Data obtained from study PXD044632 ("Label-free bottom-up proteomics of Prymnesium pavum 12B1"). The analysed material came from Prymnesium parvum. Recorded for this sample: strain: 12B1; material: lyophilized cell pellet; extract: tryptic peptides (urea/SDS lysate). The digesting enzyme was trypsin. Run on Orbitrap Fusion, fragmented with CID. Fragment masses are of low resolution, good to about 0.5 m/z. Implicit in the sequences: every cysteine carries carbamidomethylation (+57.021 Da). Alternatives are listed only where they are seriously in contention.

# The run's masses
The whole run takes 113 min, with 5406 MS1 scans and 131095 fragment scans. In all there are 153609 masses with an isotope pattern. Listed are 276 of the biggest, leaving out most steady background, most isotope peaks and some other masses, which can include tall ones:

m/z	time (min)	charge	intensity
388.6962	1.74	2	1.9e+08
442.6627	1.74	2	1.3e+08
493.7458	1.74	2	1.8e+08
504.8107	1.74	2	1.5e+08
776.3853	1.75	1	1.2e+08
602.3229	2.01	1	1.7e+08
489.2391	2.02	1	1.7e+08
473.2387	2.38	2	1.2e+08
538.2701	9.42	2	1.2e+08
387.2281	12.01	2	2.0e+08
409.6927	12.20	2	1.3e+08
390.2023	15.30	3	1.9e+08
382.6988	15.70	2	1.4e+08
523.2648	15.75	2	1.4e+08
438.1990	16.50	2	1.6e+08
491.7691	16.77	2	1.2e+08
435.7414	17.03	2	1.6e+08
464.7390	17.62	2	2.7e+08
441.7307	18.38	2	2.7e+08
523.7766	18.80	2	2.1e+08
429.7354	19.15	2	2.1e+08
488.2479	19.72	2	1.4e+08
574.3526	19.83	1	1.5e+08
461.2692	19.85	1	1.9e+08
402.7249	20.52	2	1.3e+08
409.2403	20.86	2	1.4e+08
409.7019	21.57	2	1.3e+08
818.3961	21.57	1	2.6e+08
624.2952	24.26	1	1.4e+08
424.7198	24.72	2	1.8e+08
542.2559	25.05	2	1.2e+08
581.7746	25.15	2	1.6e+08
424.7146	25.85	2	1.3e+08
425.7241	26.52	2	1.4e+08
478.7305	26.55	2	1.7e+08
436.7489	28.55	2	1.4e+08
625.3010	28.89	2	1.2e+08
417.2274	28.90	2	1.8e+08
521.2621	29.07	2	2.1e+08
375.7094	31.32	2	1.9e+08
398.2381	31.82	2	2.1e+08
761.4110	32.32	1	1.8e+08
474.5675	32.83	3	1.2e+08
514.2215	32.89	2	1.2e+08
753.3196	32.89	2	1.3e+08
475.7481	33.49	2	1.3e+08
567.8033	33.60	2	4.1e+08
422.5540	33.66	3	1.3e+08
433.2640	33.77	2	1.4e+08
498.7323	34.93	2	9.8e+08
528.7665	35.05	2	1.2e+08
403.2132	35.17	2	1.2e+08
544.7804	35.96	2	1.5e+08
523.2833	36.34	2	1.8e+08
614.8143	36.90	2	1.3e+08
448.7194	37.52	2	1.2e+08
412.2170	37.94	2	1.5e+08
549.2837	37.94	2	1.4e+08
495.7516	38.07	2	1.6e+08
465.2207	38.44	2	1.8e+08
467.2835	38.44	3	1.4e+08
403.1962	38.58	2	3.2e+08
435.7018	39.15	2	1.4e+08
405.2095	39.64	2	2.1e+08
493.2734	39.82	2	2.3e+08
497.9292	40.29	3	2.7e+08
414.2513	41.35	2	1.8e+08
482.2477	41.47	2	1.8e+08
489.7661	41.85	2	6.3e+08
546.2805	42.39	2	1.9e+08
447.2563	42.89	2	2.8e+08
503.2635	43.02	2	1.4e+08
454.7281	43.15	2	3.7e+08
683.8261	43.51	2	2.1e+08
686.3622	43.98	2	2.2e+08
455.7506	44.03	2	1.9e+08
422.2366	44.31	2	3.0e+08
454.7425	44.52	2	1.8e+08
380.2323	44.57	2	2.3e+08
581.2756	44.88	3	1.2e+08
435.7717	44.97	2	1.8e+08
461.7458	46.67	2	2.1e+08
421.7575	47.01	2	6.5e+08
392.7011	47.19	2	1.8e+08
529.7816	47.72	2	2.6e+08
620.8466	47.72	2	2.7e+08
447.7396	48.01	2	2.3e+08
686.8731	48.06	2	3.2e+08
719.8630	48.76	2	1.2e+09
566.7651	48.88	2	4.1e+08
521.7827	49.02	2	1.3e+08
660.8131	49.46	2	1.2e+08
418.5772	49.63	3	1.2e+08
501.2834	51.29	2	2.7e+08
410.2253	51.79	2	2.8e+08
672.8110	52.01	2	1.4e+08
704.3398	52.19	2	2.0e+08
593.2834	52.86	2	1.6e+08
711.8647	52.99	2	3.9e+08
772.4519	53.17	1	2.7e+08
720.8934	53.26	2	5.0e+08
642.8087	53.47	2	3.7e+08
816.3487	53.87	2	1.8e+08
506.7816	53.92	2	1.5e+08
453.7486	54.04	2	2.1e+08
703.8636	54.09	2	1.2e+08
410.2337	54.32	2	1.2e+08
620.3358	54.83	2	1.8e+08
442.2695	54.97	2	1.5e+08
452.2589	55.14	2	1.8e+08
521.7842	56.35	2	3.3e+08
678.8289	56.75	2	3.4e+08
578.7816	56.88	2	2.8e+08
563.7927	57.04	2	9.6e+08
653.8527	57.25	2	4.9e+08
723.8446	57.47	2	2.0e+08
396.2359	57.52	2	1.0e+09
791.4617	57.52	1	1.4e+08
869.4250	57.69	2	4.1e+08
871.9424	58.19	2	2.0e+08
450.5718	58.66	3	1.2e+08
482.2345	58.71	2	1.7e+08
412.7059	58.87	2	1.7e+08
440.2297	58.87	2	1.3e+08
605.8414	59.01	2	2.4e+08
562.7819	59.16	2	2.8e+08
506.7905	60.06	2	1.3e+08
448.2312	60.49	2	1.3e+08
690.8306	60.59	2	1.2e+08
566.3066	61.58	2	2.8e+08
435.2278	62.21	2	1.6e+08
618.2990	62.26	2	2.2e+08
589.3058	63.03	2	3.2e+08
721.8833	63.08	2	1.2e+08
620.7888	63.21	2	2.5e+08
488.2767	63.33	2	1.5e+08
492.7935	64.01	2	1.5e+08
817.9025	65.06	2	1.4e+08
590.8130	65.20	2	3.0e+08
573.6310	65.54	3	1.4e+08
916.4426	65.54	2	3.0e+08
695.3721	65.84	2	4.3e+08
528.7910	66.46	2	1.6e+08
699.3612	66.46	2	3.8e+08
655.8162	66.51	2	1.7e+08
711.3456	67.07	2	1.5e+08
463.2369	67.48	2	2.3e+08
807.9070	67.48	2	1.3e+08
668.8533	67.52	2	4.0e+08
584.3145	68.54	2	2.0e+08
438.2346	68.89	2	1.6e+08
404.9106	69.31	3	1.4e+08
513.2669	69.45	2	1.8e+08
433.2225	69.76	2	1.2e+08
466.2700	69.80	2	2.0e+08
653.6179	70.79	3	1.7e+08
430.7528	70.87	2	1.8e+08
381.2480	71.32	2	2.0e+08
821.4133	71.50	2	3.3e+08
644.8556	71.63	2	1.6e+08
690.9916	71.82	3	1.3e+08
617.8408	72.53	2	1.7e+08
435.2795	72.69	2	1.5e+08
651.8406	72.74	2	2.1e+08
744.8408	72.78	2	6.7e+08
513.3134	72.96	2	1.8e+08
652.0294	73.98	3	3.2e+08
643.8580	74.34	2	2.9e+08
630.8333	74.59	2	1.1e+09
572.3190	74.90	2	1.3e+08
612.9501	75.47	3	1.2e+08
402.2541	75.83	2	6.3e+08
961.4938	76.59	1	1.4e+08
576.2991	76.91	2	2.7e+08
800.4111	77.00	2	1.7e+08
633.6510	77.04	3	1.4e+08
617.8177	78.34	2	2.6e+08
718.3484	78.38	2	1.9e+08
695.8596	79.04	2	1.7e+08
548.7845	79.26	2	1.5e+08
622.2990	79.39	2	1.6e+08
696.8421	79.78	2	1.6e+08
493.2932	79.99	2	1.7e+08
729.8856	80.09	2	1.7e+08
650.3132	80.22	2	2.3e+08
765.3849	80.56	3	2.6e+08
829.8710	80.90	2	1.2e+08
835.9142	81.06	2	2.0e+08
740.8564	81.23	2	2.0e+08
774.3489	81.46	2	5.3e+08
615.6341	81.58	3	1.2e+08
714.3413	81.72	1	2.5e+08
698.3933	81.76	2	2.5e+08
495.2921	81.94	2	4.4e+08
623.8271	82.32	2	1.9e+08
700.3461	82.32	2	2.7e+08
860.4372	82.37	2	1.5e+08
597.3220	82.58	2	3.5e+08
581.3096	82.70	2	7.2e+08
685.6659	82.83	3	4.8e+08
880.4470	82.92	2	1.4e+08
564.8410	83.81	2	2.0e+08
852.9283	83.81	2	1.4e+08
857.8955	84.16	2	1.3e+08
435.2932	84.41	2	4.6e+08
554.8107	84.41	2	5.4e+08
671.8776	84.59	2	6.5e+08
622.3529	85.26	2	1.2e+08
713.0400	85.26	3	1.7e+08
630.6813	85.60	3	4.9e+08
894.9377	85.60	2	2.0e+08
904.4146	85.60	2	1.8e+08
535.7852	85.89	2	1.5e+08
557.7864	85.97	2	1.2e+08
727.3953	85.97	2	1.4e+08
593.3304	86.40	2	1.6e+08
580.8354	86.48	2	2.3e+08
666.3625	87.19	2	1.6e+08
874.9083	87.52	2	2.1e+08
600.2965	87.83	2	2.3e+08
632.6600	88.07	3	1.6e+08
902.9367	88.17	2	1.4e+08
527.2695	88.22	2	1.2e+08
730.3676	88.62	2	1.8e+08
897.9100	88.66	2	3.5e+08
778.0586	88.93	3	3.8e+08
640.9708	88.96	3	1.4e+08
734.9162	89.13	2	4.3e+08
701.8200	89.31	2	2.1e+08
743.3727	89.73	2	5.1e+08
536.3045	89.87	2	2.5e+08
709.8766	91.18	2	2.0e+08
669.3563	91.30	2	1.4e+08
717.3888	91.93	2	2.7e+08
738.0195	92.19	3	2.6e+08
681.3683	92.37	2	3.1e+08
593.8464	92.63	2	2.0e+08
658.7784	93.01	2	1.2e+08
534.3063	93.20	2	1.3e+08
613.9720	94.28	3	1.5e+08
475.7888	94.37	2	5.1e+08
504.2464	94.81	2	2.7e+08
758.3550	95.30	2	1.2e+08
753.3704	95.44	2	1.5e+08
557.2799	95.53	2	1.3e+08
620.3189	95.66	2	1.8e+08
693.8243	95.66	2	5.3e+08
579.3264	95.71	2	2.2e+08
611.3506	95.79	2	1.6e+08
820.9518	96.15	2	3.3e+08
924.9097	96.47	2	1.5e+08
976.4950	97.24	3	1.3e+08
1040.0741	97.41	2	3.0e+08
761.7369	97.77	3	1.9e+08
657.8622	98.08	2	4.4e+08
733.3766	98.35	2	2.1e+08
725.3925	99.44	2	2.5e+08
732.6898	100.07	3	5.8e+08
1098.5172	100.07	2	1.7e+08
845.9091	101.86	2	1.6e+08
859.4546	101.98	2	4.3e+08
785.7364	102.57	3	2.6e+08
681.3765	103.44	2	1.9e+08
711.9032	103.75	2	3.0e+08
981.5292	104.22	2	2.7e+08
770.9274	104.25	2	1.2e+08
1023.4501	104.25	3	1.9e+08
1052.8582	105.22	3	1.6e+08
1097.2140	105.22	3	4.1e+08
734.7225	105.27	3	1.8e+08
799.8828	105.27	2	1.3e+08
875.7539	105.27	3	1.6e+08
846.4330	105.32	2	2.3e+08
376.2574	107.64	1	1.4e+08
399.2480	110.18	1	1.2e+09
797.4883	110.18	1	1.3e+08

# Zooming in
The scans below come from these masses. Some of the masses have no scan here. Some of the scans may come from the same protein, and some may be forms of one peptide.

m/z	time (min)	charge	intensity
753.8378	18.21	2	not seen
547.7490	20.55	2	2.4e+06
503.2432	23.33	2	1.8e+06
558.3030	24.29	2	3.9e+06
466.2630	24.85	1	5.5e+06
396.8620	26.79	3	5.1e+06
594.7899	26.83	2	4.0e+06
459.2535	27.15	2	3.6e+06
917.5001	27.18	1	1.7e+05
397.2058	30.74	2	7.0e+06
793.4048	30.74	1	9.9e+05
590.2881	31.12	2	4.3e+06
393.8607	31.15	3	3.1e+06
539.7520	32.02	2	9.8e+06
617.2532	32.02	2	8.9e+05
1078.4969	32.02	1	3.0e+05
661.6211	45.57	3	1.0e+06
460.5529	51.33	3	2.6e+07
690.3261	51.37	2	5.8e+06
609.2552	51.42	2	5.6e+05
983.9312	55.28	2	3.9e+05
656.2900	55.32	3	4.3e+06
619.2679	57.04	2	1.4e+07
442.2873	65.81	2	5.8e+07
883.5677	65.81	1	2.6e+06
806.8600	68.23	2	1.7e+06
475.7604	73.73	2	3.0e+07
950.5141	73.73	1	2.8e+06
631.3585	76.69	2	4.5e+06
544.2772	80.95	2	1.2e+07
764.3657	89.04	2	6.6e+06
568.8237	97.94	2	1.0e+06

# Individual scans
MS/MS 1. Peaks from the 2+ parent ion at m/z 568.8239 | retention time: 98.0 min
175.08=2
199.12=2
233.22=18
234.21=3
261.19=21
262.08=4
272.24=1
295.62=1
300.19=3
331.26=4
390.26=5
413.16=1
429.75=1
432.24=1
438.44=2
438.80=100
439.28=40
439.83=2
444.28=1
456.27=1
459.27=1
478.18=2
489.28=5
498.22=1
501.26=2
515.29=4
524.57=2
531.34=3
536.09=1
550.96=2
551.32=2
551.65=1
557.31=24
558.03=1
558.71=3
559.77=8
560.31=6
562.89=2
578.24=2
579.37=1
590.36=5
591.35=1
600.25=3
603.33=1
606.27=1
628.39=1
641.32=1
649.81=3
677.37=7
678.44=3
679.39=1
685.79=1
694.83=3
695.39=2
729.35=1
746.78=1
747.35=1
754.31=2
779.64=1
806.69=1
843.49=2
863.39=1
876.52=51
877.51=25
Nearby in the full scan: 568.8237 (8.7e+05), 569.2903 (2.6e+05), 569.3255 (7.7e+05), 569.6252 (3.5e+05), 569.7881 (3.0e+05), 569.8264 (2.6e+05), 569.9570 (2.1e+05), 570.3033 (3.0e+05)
Peptide: FLPTFSLGVR
Certainty: 0.99
Peak assignments: 438.80 [y8++]; 876.52 [y8]; 877.51 [y8 13C]; 261.19 [b2]; 233.22 [a2]; 559.77 [precursor-H2O++]; 390.26 [y7++]; 331.26 [y3]; 531.34 [y5]

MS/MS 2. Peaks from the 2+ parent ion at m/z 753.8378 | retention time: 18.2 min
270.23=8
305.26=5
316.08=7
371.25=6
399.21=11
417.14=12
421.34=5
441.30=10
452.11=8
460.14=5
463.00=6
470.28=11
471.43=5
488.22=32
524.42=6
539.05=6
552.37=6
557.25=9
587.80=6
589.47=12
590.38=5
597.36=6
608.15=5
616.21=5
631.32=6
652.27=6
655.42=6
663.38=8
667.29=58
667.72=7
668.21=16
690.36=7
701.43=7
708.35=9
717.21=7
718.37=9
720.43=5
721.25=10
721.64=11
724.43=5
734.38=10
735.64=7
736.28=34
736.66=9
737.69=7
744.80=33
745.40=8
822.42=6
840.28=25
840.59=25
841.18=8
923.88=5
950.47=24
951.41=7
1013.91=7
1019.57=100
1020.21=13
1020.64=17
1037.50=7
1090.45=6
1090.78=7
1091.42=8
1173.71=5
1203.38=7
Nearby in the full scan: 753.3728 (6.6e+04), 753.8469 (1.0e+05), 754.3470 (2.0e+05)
Peptide: FQGHSPADPEHER
Certainty: 0.99
Peak assignments: 667.29 [y5]; 744.80 [precursor-H2O++]; 840.28 [b8]; 950.47 [y8]; 470.28 [b4]; 441.30 [y3]; 708.35 [b7-NH3]; 557.25 [b5]; 951.41 [y8 13C]; 1037.50 [y9]; 316.08 [b3-NH3]; 822.42 [b8-H2O]; 587.80 [y10++]; 552.37 [y4-H2O]; 305.26 [a3]

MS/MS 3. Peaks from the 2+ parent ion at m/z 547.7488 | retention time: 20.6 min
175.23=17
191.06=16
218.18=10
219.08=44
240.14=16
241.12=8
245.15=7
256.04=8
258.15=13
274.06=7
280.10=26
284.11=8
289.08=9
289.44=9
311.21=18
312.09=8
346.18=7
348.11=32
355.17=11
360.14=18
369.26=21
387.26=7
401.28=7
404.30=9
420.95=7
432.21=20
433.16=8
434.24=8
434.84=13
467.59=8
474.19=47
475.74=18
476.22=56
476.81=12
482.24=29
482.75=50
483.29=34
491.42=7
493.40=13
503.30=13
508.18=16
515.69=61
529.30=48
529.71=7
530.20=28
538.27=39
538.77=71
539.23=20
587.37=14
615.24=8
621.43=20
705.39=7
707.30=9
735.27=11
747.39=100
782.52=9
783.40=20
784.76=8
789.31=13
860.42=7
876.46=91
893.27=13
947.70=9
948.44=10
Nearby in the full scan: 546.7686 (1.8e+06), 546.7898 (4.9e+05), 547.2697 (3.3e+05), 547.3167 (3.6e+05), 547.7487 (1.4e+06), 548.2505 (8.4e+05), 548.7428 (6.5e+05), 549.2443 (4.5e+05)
Peptide: M[+15.9949]AECLNAAAK
Certainty: 0.99
Peak assignments: 747.39 [y7]; 876.46 [y8]; 538.77 [precursor-H2O++]; 474.19 [y5]; 219.08 [b2]; 348.11 [b3]; 360.14 [y4]; 191.06 [a2]; 508.18 [b4]; 587.37 [y6]; 789.31 [b7-NH3]; 735.27 [b6]; 218.18 [y2]; 948.44 [b9]; 707.30 [a6]; 289.08 [y3]; 860.42 [b8-NH3]

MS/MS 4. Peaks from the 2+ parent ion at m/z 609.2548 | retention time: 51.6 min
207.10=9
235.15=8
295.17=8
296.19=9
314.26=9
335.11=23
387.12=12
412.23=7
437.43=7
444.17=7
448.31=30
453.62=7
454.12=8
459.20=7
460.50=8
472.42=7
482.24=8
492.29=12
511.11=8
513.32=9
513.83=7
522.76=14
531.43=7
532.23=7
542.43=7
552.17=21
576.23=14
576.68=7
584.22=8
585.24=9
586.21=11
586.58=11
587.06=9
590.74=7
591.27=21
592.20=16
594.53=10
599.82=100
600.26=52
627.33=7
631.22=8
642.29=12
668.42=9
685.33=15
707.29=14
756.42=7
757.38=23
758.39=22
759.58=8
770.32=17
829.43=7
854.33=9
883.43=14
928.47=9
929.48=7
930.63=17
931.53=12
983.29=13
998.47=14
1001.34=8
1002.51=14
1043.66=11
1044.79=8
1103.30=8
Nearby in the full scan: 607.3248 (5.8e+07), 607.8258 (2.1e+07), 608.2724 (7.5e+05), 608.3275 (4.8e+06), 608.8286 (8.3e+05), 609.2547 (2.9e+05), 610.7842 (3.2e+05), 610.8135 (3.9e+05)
Peptide: AYEM[+15.9949]MQLCR
Certainty: 0.99
Peak assignments: 599.82 [precursor-H2O++]; 448.31 [y3]; 335.11 [y2]; 770.32 [b6]; 707.29 [y5]; 576.23 [y4]; 883.43 [b7]; 983.29 [y7]; 492.29 [y7++]; 642.29 [b5]; 207.10 [a2]; 854.33 [y6]; 235.15 [b2]; 511.11 [b4]

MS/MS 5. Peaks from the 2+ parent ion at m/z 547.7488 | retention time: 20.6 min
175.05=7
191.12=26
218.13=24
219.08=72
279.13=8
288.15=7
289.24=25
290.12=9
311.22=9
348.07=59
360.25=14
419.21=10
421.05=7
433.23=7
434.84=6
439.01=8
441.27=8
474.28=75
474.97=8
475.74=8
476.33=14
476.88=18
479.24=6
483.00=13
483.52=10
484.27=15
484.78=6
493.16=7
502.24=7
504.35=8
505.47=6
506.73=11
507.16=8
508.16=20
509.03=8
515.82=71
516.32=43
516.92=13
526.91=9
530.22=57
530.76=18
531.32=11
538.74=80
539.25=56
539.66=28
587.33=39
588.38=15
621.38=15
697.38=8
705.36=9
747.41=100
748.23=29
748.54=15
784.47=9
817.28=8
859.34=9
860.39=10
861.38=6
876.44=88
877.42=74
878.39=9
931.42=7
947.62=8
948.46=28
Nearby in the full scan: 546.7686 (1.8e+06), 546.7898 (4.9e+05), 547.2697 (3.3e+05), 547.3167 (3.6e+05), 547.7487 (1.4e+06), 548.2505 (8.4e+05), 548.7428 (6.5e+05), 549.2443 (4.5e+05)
Same precursor as scan 3 and at about the same time. The peaks in common include that scan's b9, y2, y3, y4, y5, y6, y7 and y8.
Peptide: M[+15.9949]AECLNAAAK
Certainty: 0.99
Peak assignments: 747.41 [y7]; 876.44 [y8]; 538.74 [precursor-H2O++]; 474.28 [y5]; 219.08 [b2]; 348.07 [b3]; 587.33 [y6]; 748.23 [y7 13C]; 948.46 [b9]; 191.12 [a2]; 289.24 [y3]; 218.13 [y2]; 508.16 [b4]; 588.38 [y6 13C]; 621.38 [b5]; 360.25 [y4]; 860.39 [b8-NH3]; 859.34 [b8-H2O]; 509.03 [b4 13C]; 947.62 [y9]; 931.42 [b9-NH3]; 861.38 [b8-NH3 13C]

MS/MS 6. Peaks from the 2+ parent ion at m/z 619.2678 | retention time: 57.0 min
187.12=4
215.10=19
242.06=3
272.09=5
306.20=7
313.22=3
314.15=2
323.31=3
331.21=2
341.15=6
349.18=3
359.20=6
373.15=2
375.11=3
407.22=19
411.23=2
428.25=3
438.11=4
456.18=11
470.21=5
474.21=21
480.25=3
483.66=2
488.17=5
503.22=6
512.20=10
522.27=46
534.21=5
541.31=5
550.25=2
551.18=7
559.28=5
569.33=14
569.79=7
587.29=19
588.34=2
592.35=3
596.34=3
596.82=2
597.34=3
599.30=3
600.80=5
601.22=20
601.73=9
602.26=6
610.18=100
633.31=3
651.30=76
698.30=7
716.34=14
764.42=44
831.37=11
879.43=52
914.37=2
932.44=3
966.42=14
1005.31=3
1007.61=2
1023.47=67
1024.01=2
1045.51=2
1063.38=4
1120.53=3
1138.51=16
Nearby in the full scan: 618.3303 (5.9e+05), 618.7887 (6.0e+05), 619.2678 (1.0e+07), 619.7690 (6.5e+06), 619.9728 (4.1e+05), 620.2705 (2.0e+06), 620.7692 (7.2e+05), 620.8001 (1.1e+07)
Peptide: VDGSDLEDTMR
Certainty: 0.99
Peak assignments: 610.18 [precursor-H2O++]; 651.30 [y5]; 1023.47 [y9]; 879.43 [y7]; 522.27 [y4]; 764.42 [y6]; 474.21 [b5]; 215.10 [b2]; 407.22 [y3]; 587.29 [b6]; 1138.51 [y10]; 966.42 [y8]; 569.33 [b6-H2O]; 716.34 [b7]; 831.37 [b8]; 456.18 [b5-H2O]; 512.20 [y9++]; 569.79 [y10++]; 306.20 [y2]; 698.30 [b7-H2O]; 359.20 [b4]; 341.15 [b4-H2O]; 272.09 [b3]; 559.28 [a6]; 1063.38 [b10]; 187.12 [a2]; 633.31 [y5-H2O]; 932.44 [b9]; 1120.53 [y10-H2O]; 914.37 [b9-H2O]; 331.21 [a4]; 588.34 [b6 13C]; 1045.51 [b10-H2O]

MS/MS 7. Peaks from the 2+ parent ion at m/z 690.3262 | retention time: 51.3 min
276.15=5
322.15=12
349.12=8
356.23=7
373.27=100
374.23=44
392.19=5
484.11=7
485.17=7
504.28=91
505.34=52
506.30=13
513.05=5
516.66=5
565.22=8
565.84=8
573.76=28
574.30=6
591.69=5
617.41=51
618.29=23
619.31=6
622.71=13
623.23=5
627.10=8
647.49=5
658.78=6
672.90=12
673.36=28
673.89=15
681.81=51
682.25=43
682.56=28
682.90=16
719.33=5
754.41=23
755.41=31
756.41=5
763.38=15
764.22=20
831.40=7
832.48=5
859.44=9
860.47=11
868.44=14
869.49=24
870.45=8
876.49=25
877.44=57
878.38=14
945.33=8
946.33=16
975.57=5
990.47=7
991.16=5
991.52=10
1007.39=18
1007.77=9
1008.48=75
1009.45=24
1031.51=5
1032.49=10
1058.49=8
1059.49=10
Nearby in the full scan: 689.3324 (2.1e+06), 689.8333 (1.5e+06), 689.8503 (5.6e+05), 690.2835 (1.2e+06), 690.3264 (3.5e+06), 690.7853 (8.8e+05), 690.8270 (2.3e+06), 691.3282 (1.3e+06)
Peptide: FSNYNHIMPTR
Certainty: 0.99
Peak assignments: 373.27 [y3]; 504.28 [y4]; 681.81 [precursor-H2O++]; 617.41 [y5]; 682.25 [precursor-NH3++]; 573.76 [y9++]; 876.49 [b7]; 618.29 [y5 13C]; 754.41 [y6]; 1007.39 [b8]; 763.38 [b6]; 868.44 [y7]; 859.44 [b7-NH3]; 349.12 [b3]; 990.47 [b8-NH3]; 356.23 [y3-NH3]; 1031.51 [y8]; 276.15 [y2]

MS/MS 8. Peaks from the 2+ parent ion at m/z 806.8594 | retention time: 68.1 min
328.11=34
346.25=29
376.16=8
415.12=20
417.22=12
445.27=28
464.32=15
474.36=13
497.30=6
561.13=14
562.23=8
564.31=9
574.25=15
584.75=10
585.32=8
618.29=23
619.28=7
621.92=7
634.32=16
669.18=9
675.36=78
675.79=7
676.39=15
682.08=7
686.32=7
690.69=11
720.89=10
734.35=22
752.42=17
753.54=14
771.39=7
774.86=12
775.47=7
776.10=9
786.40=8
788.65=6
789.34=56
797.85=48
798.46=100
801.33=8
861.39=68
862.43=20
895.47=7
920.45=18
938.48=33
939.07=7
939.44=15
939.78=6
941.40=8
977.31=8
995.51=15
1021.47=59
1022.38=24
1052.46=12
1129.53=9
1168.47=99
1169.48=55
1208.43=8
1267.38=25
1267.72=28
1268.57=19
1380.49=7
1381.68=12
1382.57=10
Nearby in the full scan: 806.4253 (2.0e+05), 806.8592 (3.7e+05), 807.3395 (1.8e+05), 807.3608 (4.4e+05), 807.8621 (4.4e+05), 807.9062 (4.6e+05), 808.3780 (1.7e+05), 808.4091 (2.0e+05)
Peptide: MTIVFCGEGGSQNGR
Certainty: 0.99
Peak assignments: 1168.47 [y11]; 675.36 [y7]; 861.39 [y9]; 1021.47 [y10]; 1169.48 [y11 13C]; 797.85 [precursor-H2O++]; 328.11 [b3-H2O or y3-H2O]; 938.48 [b8]; 346.25 [y3 or b3]; 1267.72 [y12 or b12]; 445.27 [b4]; 1022.38 [y10 13C]; 618.29 [y6]; 734.35 [b6-H2O]; 862.43 [y9 13C]; 920.45 [b8-H2O]; 752.42 [b6]; 634.32 [y12++]; 995.51 [b9]; 474.36 [y4]; 1052.46 [b10]; 417.22 [a4]; 1381.68 [b13]; 1382.57 [b13 13C]; 584.75 [y11++]; 564.31 [a5]; 786.40 [y8-H2O]; 682.08 [y13-H2O++]; 619.28 [y6 13C]

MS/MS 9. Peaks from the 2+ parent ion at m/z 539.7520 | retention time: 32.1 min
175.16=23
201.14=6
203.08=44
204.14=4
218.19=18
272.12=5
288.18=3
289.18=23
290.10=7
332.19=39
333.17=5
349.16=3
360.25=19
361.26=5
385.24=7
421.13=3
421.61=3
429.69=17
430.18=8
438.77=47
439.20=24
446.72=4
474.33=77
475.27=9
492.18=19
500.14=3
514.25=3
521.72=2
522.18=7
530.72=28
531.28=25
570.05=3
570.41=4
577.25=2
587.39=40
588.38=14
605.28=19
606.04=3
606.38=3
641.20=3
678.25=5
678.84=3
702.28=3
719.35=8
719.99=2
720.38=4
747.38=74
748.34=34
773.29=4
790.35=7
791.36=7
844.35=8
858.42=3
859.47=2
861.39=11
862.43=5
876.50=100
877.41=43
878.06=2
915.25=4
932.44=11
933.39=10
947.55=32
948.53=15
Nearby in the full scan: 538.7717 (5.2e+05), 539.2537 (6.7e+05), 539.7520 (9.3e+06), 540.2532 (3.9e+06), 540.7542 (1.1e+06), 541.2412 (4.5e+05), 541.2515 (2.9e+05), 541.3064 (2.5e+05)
Relative to scan 3, the neutral mass is about 15.99 Da lighter. The peaks in common include that scan's y2, y3, y4, y5, y6, y7 and y8. Moved by the same mass: scan 3's b2 to 203.08, b3 to 332.19, b4 to 492.18, b6 to 719.35, b9 to 932.44.
Peptide: MAECLNAAAK
Certainty: 0.99
Peak assignments: 876.50 [y8]; 474.33 [y5]; 747.38 [y7]; 438.77 [y8++]; 203.08 [b2]; 877.41 [y8 13C]; 587.39 [y6]; 332.19 [b3]; 748.34 [y7 13C]; 947.55 [y9]; 530.72 [precursor-H2O++]; 289.18 [y3]; 175.16 [a2]; 360.25 [y4]; 492.18 [b4]; 605.28 [b5]; 218.19 [y2]; 948.53 [y9 13C]; 588.38 [y6 13C]; 932.44 [b9]; 861.39 [b8]; 475.27 [y5 13C]; 719.35 [b6]; 844.35 [b8-NH3]; 790.35 [b7]; 201.14 [y2-NH3]; 272.12 [y3-NH3]; 361.26 [y4 13C]; 862.43 [b8 13C]; 570.41 [y6-NH3]; 773.29 [b7-NH3]; 702.28 [b6-NH3]; 858.42 [y8-H2O]; 577.25 [a5]

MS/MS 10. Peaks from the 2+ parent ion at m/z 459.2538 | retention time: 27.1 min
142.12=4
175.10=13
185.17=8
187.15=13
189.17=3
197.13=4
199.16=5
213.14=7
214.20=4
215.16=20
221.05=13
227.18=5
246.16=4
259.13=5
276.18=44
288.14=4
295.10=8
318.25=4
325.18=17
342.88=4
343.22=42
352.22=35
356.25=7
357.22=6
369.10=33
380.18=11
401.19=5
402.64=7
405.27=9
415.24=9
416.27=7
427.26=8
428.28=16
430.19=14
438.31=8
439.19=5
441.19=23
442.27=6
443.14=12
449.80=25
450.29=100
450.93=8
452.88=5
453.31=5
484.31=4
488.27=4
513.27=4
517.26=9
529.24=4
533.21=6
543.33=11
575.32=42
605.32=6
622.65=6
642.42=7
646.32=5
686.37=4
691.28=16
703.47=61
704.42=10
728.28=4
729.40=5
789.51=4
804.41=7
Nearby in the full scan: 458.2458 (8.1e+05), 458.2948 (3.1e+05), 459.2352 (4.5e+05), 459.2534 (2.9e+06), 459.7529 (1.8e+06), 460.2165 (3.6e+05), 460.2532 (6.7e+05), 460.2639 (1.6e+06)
Peptide: TSSVLSPAR
Certainty: 0.95
Peak assignments: 450.29 [precursor-H2O++]; 276.18 [b3]; 343.22 [y3]; 575.32 [b6]; 325.18 [y3-H2O]; 430.19 [y4]; 175.10 [y1]; 543.33 [y5]; 642.42 [y6]; 729.40 [y7]; 488.27 [b5]; 246.16 [y2]; 189.17 [b2]

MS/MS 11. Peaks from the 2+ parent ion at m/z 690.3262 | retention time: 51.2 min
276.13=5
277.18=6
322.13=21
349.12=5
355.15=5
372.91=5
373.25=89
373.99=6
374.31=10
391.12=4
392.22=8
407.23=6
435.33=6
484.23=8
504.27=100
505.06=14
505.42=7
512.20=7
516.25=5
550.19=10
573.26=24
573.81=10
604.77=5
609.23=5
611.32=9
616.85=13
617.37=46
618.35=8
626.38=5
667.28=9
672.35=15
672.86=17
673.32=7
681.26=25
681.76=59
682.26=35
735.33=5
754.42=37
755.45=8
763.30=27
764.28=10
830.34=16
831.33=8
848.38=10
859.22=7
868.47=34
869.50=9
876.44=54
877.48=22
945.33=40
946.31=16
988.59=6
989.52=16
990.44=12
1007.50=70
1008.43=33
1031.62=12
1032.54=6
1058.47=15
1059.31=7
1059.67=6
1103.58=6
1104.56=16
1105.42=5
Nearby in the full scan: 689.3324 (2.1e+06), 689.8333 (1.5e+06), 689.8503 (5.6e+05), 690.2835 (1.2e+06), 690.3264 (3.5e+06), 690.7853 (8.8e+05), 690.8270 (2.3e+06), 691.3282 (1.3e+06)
Same precursor as scan 7 and at about the same time. The peaks in common include scan 7's y2, y3, y4, y5, y6, y7, y8 and y9++.
Peptide: FSNYNHIMPTR
Certainty: 0.99
Peak assignments: 504.27 [y4]; 373.25 [y3]; 1007.50 [b8]; 681.76 [precursor-H2O++]; 876.44 [b7]; 617.37 [y5]; 754.42 [y6]; 682.26 [precursor-NH3++]; 868.47 [y7]; 1008.43 [b8 13C]; 763.30 [b6]; 573.26 [y9++]; 877.48 [b7 13C]; 1104.56 [b9]; 989.52 [b8-H2O]; 616.85 [y10++]; 1031.62 [y8]; 848.38 [a7]; 764.28 [b6 13C]; 869.50 [y7 13C]; 755.45 [y6 13C]; 484.23 [a4]; 618.35 [y5 13C]; 512.20 [b4]; 1032.54 [y8 13C]; 349.12 [b3]; 1105.42 [b9 13C]; 355.15 [y3-H2O]; 609.23 [b5-NH3]; 626.38 [b5]; 276.13 [y2]; 735.33 [a6]; 516.25 [y8++]

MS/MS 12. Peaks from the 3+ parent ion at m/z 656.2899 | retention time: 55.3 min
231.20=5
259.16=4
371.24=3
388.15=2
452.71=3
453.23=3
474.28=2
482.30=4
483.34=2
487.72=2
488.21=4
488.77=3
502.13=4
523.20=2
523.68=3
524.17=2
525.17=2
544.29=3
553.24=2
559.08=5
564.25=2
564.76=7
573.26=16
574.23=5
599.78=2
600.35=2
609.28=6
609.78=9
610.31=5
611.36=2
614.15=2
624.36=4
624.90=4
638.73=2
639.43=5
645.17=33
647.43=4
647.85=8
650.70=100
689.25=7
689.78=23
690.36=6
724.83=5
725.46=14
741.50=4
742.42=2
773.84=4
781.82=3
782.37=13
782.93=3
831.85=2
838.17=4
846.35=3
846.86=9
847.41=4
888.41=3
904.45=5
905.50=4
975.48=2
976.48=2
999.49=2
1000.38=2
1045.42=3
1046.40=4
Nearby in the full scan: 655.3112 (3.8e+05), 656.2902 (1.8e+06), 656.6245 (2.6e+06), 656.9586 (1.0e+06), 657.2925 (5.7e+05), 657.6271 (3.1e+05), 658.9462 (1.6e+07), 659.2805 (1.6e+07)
Peptide: QFENACNQAYMQGHIR
Certainty: 0.99
Peak assignments: 650.70 [precursor-H2O+++]; 689.78 [y11++]; 573.26 [b5-NH3]; 609.78 [y10++]; 846.86 [y14++]; 904.45 [y7]; 574.23 [b5-NH3 13C]; 724.83 [y12++]; 741.50 [y6]; 482.30 [y4]; 905.50 [y7 13C]; 781.82 [y13++]; 975.48 [y8]; 742.42 [y6 13C]; 388.15 [b3-NH3]

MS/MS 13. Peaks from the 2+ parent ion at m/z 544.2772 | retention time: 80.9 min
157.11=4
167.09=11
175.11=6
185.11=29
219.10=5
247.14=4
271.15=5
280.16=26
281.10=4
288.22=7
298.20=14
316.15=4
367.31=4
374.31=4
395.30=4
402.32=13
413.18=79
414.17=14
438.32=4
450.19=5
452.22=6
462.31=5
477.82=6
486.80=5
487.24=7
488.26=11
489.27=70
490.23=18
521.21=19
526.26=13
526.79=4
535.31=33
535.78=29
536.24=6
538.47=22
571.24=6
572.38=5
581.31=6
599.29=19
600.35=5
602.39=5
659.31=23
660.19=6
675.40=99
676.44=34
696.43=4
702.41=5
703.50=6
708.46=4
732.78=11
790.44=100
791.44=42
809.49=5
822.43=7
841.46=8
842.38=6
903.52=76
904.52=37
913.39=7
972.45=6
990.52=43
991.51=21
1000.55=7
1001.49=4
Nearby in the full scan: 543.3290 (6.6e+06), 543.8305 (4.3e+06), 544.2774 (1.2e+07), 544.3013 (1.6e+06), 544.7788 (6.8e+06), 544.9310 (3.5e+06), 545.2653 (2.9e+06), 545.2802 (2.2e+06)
Peptide: PSIDWSNLR
Certainty: 0.99
Peak assignments: 790.44 [y6]; 675.40 [y5]; 413.18 [b4]; 903.52 [y7]; 489.27 [y4]; 990.52 [y8]; 791.44 [y6 13C]; 904.52 [y7 13C]; 676.44 [y5 13C]; 535.31 [precursor-H2O++]; 185.11 [b2]; 280.16 [b3-H2O]; 991.51 [y8 13C]; 599.29 [b5]; 490.23 [y4 13C]; 298.20 [b3]; 414.17 [b4 13C]; 402.32 [y3]; 167.09 [b2-H2O]; 288.22 [y2]; 913.39 [b8]; 581.31 [b5-H2O]; 175.11 [y1]; 452.22 [y7++]; 972.45 [y8-H2O]; 600.35 [b5 13C]; 271.15 [y2-NH3]; 395.30 [b4-H2O]

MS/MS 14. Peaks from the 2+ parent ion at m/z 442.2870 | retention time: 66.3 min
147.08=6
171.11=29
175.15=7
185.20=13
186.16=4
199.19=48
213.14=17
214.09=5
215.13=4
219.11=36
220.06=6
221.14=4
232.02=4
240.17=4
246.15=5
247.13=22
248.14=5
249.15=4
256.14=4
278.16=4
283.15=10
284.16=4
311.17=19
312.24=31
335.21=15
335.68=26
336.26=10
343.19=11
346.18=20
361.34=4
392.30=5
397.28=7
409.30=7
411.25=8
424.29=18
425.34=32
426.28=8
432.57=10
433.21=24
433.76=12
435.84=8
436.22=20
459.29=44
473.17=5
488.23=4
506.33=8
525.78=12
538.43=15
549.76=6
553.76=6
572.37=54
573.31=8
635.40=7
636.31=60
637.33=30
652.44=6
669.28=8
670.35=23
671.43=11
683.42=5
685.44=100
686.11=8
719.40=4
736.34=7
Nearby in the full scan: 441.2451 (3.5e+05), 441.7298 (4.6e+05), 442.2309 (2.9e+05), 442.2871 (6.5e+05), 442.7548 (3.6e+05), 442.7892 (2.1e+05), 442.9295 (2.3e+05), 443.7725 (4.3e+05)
Peptide: VVLLLNGR
Certainty: 0.99
Peak assignments: 685.44 [y6]; 572.37 [y5]; 199.19 [b2]; 459.29 [y4]; 425.34 [b4]; 312.24 [b3]; 171.11 [a2]; 433.21 [precursor-H2O++]; 346.18 [y3]; 538.43 [b5]; 343.19 [y6++]; 573.31 [y5 13C]; 426.28 [b4 13C]; 635.40 [b6-NH3]; 175.15 [y1]; 652.44 [b6]; 232.02 [y2]

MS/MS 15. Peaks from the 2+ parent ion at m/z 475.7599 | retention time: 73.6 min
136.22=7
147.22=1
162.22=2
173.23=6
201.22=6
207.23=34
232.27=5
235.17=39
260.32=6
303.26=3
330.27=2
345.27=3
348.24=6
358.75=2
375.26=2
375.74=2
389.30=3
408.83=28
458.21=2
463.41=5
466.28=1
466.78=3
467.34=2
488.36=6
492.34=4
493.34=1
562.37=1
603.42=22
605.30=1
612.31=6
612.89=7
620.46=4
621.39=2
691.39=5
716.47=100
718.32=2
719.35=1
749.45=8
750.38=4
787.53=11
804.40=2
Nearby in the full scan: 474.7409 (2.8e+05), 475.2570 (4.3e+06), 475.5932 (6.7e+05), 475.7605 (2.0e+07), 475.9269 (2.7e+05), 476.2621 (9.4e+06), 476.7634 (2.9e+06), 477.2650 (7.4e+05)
Peptide: YALDVELK
Certainty: 0.99
Peak assignments: 716.47 [y6]; 235.17 [b2]; 207.23 [a2]; 603.42 [y5]; 787.53 [y7]; 260.32 [y2]; 488.36 [y4]; 348.24 [b3]; 691.39 [b6]; 463.41 [b4]; 466.78 [precursor-H2O++]; 389.30 [y3]; 358.75 [y6++]; 330.27 [b3-H2O]; 562.37 [b5]

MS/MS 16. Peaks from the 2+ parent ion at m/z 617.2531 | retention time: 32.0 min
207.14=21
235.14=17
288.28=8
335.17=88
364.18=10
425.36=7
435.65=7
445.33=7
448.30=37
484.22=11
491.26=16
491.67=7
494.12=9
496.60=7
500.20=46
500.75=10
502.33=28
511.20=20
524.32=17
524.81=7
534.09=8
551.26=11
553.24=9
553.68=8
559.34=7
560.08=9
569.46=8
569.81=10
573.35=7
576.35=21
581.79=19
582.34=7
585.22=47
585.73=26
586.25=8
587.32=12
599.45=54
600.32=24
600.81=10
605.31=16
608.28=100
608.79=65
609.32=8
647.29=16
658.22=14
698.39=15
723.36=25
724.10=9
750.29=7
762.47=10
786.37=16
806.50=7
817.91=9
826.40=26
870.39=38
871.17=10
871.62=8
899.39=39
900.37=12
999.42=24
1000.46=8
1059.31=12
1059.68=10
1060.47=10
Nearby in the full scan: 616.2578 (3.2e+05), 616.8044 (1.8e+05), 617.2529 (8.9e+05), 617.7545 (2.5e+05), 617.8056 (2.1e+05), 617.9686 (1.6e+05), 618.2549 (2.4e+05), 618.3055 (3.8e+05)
Relative to scan 4, this peptide measures about 16.00 Da heavier. Recurring here: scan 4's b2, b4, y2, y3 and y4. Moved by the same mass: that scan's b5 to 658.22, b6 to 786.37, b7 to 899.39, y5 to 723.36, y6 to 870.39.
Peptide: AYEM[+15.9949]M[+15.9949]QLCR
Certainty: 0.99
Peak assignments: 608.28 [precursor-H2O++]; 335.17 [y2]; 500.20 [y7++]; 899.39 [b7]; 870.39 [y6]; 448.30 [y3]; 723.36 [y5]; 999.42 [y7]; 207.14 [a2]; 576.35 [y4]; 511.20 [b4]; 581.79 [y8++]; 235.14 [b2]; 786.37 [b6]; 658.22 [b5]; 900.37 [b7 13C]; 1059.31 [b8]; 364.18 [b3]; 1000.46 [y7 13C]; 435.65 [y6++]; 559.34 [y4-NH3]

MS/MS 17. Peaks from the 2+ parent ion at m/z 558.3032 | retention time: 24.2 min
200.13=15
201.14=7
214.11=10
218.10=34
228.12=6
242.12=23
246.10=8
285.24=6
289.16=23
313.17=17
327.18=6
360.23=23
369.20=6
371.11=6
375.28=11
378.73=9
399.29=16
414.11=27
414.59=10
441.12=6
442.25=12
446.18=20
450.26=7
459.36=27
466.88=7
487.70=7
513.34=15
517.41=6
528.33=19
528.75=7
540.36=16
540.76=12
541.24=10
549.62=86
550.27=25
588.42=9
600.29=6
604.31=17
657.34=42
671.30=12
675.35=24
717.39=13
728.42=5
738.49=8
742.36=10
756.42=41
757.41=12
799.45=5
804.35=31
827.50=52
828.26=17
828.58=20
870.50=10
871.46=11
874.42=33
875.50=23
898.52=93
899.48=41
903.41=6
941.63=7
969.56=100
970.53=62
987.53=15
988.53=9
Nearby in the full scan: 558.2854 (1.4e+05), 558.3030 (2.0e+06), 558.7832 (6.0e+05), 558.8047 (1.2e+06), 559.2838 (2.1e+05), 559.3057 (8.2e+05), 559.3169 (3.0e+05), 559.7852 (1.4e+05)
Peptide: RLEEEVAAAK
Certainty: 0.99
Peak assignments: 969.56 [b9]; 898.52 [b8]; 549.62 [precursor-H2O++]; 970.53 [b9 13C]; 827.50 [b7]; 657.34 [b5]; 899.48 [b8 13C]; 756.42 [b6]; 218.10 [y2]; 459.36 [y5]; 289.16 [y3]; 360.23 [y4]; 528.33 [b4]; 399.29 [b3]; 200.13 [y2-H2O]; 717.39 [y7]; 757.41 [b6 13C]; 870.50 [a8]; 588.42 [y6]; 378.73 [b6++]; 738.49 [b6-H2O]; 799.45 [a7]; 728.42 [a6]

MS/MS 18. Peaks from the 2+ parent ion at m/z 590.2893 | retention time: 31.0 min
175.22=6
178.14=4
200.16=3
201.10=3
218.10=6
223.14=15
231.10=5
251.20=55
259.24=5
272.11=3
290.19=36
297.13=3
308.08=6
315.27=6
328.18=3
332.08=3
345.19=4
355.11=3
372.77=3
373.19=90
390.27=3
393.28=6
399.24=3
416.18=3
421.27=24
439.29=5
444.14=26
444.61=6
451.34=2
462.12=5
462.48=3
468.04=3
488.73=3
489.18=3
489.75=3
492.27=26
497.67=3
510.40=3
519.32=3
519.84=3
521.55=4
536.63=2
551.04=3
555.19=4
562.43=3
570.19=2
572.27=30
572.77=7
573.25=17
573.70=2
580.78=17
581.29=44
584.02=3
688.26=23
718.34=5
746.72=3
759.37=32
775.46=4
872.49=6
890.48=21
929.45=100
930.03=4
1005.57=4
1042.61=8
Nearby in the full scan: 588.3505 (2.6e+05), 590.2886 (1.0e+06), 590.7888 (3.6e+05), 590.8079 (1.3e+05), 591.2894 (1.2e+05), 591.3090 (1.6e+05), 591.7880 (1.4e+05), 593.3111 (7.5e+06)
Peptide: HLGIAPEGDDR
Certainty: 0.99
Peak assignments: 929.45 [y9]; 251.20 [b2]; 581.29 [precursor-H2O++]; 290.19 [y2]; 759.37 [y7]; 492.27 [b5]; 444.14 [y4-H2O]; 421.27 [b4]; 688.26 [y6]; 890.48 [b9]; 223.14 [a2]; 1042.61 [y10]; 393.28 [a4]; 175.22 [y1]; 718.34 [b7]; 775.46 [b8]; 1005.57 [b10]; 272.11 [y2-H2O]

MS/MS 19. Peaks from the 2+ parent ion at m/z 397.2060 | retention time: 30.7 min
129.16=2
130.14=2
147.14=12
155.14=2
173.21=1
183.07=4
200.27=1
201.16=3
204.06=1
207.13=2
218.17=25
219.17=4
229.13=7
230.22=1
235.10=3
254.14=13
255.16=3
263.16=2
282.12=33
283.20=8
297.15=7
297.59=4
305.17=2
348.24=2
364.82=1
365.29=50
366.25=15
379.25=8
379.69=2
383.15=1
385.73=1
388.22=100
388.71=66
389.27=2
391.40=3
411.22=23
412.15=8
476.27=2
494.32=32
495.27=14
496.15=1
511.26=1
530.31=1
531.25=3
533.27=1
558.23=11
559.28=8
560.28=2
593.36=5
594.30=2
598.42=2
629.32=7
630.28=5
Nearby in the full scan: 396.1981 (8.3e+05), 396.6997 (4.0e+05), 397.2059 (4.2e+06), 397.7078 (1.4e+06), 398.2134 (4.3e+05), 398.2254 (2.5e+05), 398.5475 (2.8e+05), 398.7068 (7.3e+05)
Peptide: EAVEFAK
Certainty: 0.90
Peak assignments: 388.22 [precursor-H2O++]; 365.29 [y3]; 282.12 [b3-H2O]; 494.32 [y4]; 218.17 [y2]; 411.22 [b4-H2O]; 366.25 [y3 13C]; 495.27 [y4 13C]; 147.14 [y1]; 558.23 [b5-H2O]; 412.15 [b4-H2O 13C]; 297.15 [y5++]; 629.32 [b6-H2O]; 593.36 [y5]; 183.07 [b2-H2O]; 129.16 [y1-H2O]; 594.30 [y5 13C]

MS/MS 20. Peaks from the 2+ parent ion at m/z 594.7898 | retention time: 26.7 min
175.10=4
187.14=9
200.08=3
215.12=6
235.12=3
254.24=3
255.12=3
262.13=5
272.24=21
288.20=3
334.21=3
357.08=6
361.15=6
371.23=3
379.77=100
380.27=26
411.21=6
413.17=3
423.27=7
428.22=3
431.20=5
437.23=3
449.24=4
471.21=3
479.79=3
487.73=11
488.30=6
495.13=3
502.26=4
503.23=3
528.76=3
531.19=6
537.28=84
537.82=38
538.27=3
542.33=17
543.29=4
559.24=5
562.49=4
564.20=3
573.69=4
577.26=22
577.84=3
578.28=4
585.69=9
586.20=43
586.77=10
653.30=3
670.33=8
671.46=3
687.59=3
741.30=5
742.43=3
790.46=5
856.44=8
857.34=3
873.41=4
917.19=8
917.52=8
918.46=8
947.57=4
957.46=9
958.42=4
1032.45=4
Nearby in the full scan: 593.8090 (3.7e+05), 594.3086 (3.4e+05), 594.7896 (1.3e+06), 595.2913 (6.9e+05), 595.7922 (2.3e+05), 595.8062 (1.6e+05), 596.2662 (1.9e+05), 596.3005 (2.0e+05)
Peptide: DVTDAQMRPR
Certainty: 0.99
Peak assignments: 379.77 [y6++]; 537.28 [y9++]; 586.20 [precursor-H2O++]; 272.24 [y2]; 542.33 [y4-NH3]; 487.73 [y8++]; 586.77 [precursor-NH3++]; 187.14 [a2]; 957.46 [y8-NH3]; 856.44 [y7-NH3]; 917.52 [b8]; 670.33 [y5-NH3]; 411.21 [y3-NH3]; 215.12 [b2]; 559.24 [y4]; 431.20 [b4]; 502.26 [b5]; 175.10 [y1]; 958.42 [y8-NH3 13C]; 543.29 [y4-NH3 13C]; 873.41 [y7]; 255.12 [y2-NH3]; 671.46 [y5-NH3 13C]; 428.22 [y3]; 288.20 [a3]; 254.24 [y2-H2O]; 413.17 [b4-H2O]; 857.34 [y7-NH3 13C]

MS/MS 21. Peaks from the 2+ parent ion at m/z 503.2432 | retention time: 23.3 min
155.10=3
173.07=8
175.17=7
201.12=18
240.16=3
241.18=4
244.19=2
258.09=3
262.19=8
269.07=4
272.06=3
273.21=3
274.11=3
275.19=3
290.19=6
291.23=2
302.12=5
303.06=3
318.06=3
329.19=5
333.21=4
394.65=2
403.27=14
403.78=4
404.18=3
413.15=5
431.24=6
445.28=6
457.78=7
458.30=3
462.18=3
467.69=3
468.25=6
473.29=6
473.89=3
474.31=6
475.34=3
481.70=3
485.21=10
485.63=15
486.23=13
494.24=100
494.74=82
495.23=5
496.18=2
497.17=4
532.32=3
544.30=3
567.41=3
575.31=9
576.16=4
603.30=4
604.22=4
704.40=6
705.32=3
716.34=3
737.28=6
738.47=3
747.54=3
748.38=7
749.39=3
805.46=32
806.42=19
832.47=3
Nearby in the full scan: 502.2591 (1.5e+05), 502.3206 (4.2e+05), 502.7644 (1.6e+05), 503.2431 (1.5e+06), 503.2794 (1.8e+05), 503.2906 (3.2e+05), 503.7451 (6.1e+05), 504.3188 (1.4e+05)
Peptide: AETETALDR
Certainty: 0.99
Peak assignments: 494.24 [precursor-H2O++]; 805.46 [y7]; 806.42 [y7 13C]; 201.12 [b2]; 403.27 [y3]; 575.31 [y5]; 173.07 [a2]; 175.17 [y1]; 290.19 [y2]; 431.24 [b4]; 474.31 [y4]; 704.40 [y6]; 302.12 [b3]; 413.15 [b4-H2O]; 576.16 [y5 13C]; 603.30 [b6]; 532.32 [b5]; 705.32 [y6 13C]; 716.34 [b7]; 475.34 [y4 13C]

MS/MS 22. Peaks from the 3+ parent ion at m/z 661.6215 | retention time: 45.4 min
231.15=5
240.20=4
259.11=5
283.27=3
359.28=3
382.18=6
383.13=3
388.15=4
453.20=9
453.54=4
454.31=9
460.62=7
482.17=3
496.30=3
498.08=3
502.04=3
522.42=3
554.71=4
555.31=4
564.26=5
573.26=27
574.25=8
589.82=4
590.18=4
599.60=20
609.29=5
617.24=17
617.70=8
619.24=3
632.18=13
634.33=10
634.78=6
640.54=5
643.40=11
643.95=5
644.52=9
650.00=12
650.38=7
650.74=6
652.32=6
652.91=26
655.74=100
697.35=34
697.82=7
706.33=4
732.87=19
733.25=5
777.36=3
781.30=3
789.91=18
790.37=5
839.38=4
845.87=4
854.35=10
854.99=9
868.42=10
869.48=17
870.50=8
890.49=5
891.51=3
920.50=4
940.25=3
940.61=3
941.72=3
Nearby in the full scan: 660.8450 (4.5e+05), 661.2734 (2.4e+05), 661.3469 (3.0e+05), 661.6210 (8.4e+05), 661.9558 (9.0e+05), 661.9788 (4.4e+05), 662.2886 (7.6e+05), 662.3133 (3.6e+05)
Compared with scan 12, this peptide measures about 15.99 Da heavier. Recurring here: that scan's y4. Shifted by that mass, divided by the ion's charge: scan 12's y7 to 920.50, y11++ to 697.35, y12++ to 732.87, y13++ to 789.91.
Peptide: QFENACNQAYM[+15.9949]QGHIR
Certainty: 0.99
Peak assignments: 655.74 [precursor-H2O+++]; 697.35 [y11++]; 573.26 [b5-NH3]; 732.87 [y12++]; 789.91 [y13++]; 617.24 [y10++]; 854.35 [y14++]; 574.25 [b5-NH3 13C]; 259.11 [b2-NH3]; 590.18 [b5]; 920.50 [y7]; 496.30 [y8++]; 482.17 [y4]

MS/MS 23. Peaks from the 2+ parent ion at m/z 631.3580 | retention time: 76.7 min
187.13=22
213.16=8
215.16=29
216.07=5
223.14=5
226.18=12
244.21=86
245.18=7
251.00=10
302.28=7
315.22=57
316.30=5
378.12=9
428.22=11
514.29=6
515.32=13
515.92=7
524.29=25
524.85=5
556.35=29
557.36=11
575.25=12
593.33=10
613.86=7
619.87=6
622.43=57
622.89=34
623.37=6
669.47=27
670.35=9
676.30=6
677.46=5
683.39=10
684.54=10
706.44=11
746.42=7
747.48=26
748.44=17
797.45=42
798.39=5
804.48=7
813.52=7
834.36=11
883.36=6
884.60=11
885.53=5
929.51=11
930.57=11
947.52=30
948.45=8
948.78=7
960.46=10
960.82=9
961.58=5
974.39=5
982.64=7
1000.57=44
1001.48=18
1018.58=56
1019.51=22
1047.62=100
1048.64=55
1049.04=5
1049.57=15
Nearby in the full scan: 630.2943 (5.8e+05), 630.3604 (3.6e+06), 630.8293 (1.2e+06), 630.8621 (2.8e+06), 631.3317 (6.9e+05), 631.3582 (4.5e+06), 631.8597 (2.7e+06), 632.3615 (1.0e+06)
Peptide: TLSYQLQLAPK
Certainty: 0.99
Peak assignments: 1047.62 [y9]; 244.21 [y2]; 622.43 [precursor-H2O++]; 315.22 [y3]; 1018.58 [b9]; 1048.64 [y9 13C]; 1000.57 [b9-H2O]; 797.45 [y7]; 947.52 [b8]; 215.16 [b2]; 556.35 [y5]; 669.47 [y6]; 524.29 [y9++]; 187.13 [a2]; 1019.51 [b9 13C]; 1001.48 [b9-H2O 13C]; 515.32 [y9-H2O++]; 226.18 [y2-H2O]; 575.25 [b5-H2O]; 929.51 [b8-H2O]; 706.44 [b6]; 557.36 [y5 13C]; 428.22 [y4]; 834.36 [b7]; 593.33 [b5]; 960.46 [y8]; 670.35 [y6 13C]; 948.45 [b8 13C]; 302.28 [b3]; 798.39 [y7 13C]

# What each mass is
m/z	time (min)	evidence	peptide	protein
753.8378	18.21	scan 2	FQGHSPADPEHER	Transketolase-like pyrimidine-binding domain-containing protein (A0AB34ISY3)
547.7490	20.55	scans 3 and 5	M[+15.9949]AECLNAAAK	Transketolase-like pyrimidine-binding domain-containing protein (A0AB34ISY3)
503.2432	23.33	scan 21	AETETALDR	Uncharacterized protein (A0AB34IS24)
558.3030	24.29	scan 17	RLEEEVAAAK	Uncharacterized protein (A0AB34IS24)
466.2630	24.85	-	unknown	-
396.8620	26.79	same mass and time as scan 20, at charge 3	DVTDAQMRPR	Transketolase-like pyrimidine-binding domain-containing protein (A0AB34ISY3)
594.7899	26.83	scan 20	DVTDAQMRPR	Transketolase-like pyrimidine-binding domain-containing protein (A0AB34ISY3)
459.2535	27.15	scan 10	TSSVLSPAR	Carbohydrate kinase PfkB domain-containing protein (A0AB34IIX4)
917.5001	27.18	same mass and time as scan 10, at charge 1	TSSVLSPAR	Carbohydrate kinase PfkB domain-containing protein (A0AB34IIX4)
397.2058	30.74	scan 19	EAVEFAK	Transketolase-like pyrimidine-binding domain-containing protein (A0AB34ISY3)
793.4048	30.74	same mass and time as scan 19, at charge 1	EAVEFAK	Transketolase-like pyrimidine-binding domain-containing protein (A0AB34ISY3)
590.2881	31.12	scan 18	HLGIAPEGDDR	Transketolase-like pyrimidine-binding domain-containing protein (A0AB34ISY3)
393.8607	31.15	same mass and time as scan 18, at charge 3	HLGIAPEGDDR	Transketolase-like pyrimidine-binding domain-containing protein (A0AB34ISY3)
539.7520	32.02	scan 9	MAECLNAAAK	Transketolase-like pyrimidine-binding domain-containing protein (A0AB34ISY3)
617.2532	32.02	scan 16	AYEM[+15.9949]M[+15.9949]QLCR	Transketolase-like pyrimidine-binding domain-containing protein (A0AB34ISY3)
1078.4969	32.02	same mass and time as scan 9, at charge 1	MAECLNAAAK	Transketolase-like pyrimidine-binding domain-containing protein (A0AB34ISY3)
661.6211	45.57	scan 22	QFENACNQAYM[+15.9949]QGHIR	Transketolase-like pyrimidine-binding domain-containing protein (A0AB34ISY3)
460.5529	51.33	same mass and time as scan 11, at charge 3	FSNYNHIMPTR	60S ribosomal protein L27 (A0AB34J9C9)
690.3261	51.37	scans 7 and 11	FSNYNHIMPTR	60S ribosomal protein L27 (A0AB34J9C9)
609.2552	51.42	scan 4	AYEM[+15.9949]MQLCR	Transketolase-like pyrimidine-binding domain-containing protein (A0AB34ISY3)
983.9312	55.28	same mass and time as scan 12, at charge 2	QFENACNQAYMQGHIR	Transketolase-like pyrimidine-binding domain-containing protein (A0AB34ISY3)
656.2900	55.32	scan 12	QFENACNQAYMQGHIR	Transketolase-like pyrimidine-binding domain-containing protein (A0AB34ISY3)
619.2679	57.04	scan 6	VDGSDLEDTMR	Transketolase-like pyrimidine-binding domain-containing protein (A0AB34ISY3)
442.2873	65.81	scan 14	VVLLLNGR	60S ribosomal protein L27 (A0AB34J9C9)
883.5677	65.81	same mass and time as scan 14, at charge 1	VVLLLNGR	60S ribosomal protein L27 (A0AB34J9C9)
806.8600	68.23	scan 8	MTIVFCGEGGSQNGR	Transketolase-like pyrimidine-binding domain-containing protein (A0AB34ISY3)
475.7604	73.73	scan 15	YALDVELK	60S ribosomal protein L27 (A0AB34J9C9)
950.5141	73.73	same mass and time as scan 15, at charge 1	YALDVELK	60S ribosomal protein L27 (A0AB34J9C9)
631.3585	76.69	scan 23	TLSYQLQLAPK	Uncharacterized protein (A0AB34IS24)
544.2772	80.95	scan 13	PSIDWSNLR	Transketolase-like pyrimidine-binding domain-containing protein (A0AB34ISY3)
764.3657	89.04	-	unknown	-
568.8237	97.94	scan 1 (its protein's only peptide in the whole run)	FLPTFSLGVR	Septin-type G domain-containing protein (A0AB34JL57) (rests on one peptide)

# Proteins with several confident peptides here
- Scans 2, 3, 4, 5, 6, 8, 9, 12, 13, 16, 18, 19, 20 and 22: 10 peptides of Transketolase-like pyrimidine-binding domain-containing protein (AB1Y20_007829, A0AB34ISY3). These scans cover residues 57-75, 103-127, 227-262, 305-315, 339-351 and 394-400 of its 799 residues.
- Scans 7, 11, 14 and 15: 3 peptides of 60S ribosomal protein L27 (AB1Y20_004269, A0AB34J9C9). These scans cover residues 17-24 and 81-99 of its 148 residues.
- Scans 17, 21 and 23: 3 peptides of Uncharacterized protein (AB1Y20_010673, A0AB34IS24). These scans cover residues 111-121, 193-202 and 274-282 of its 390 residues.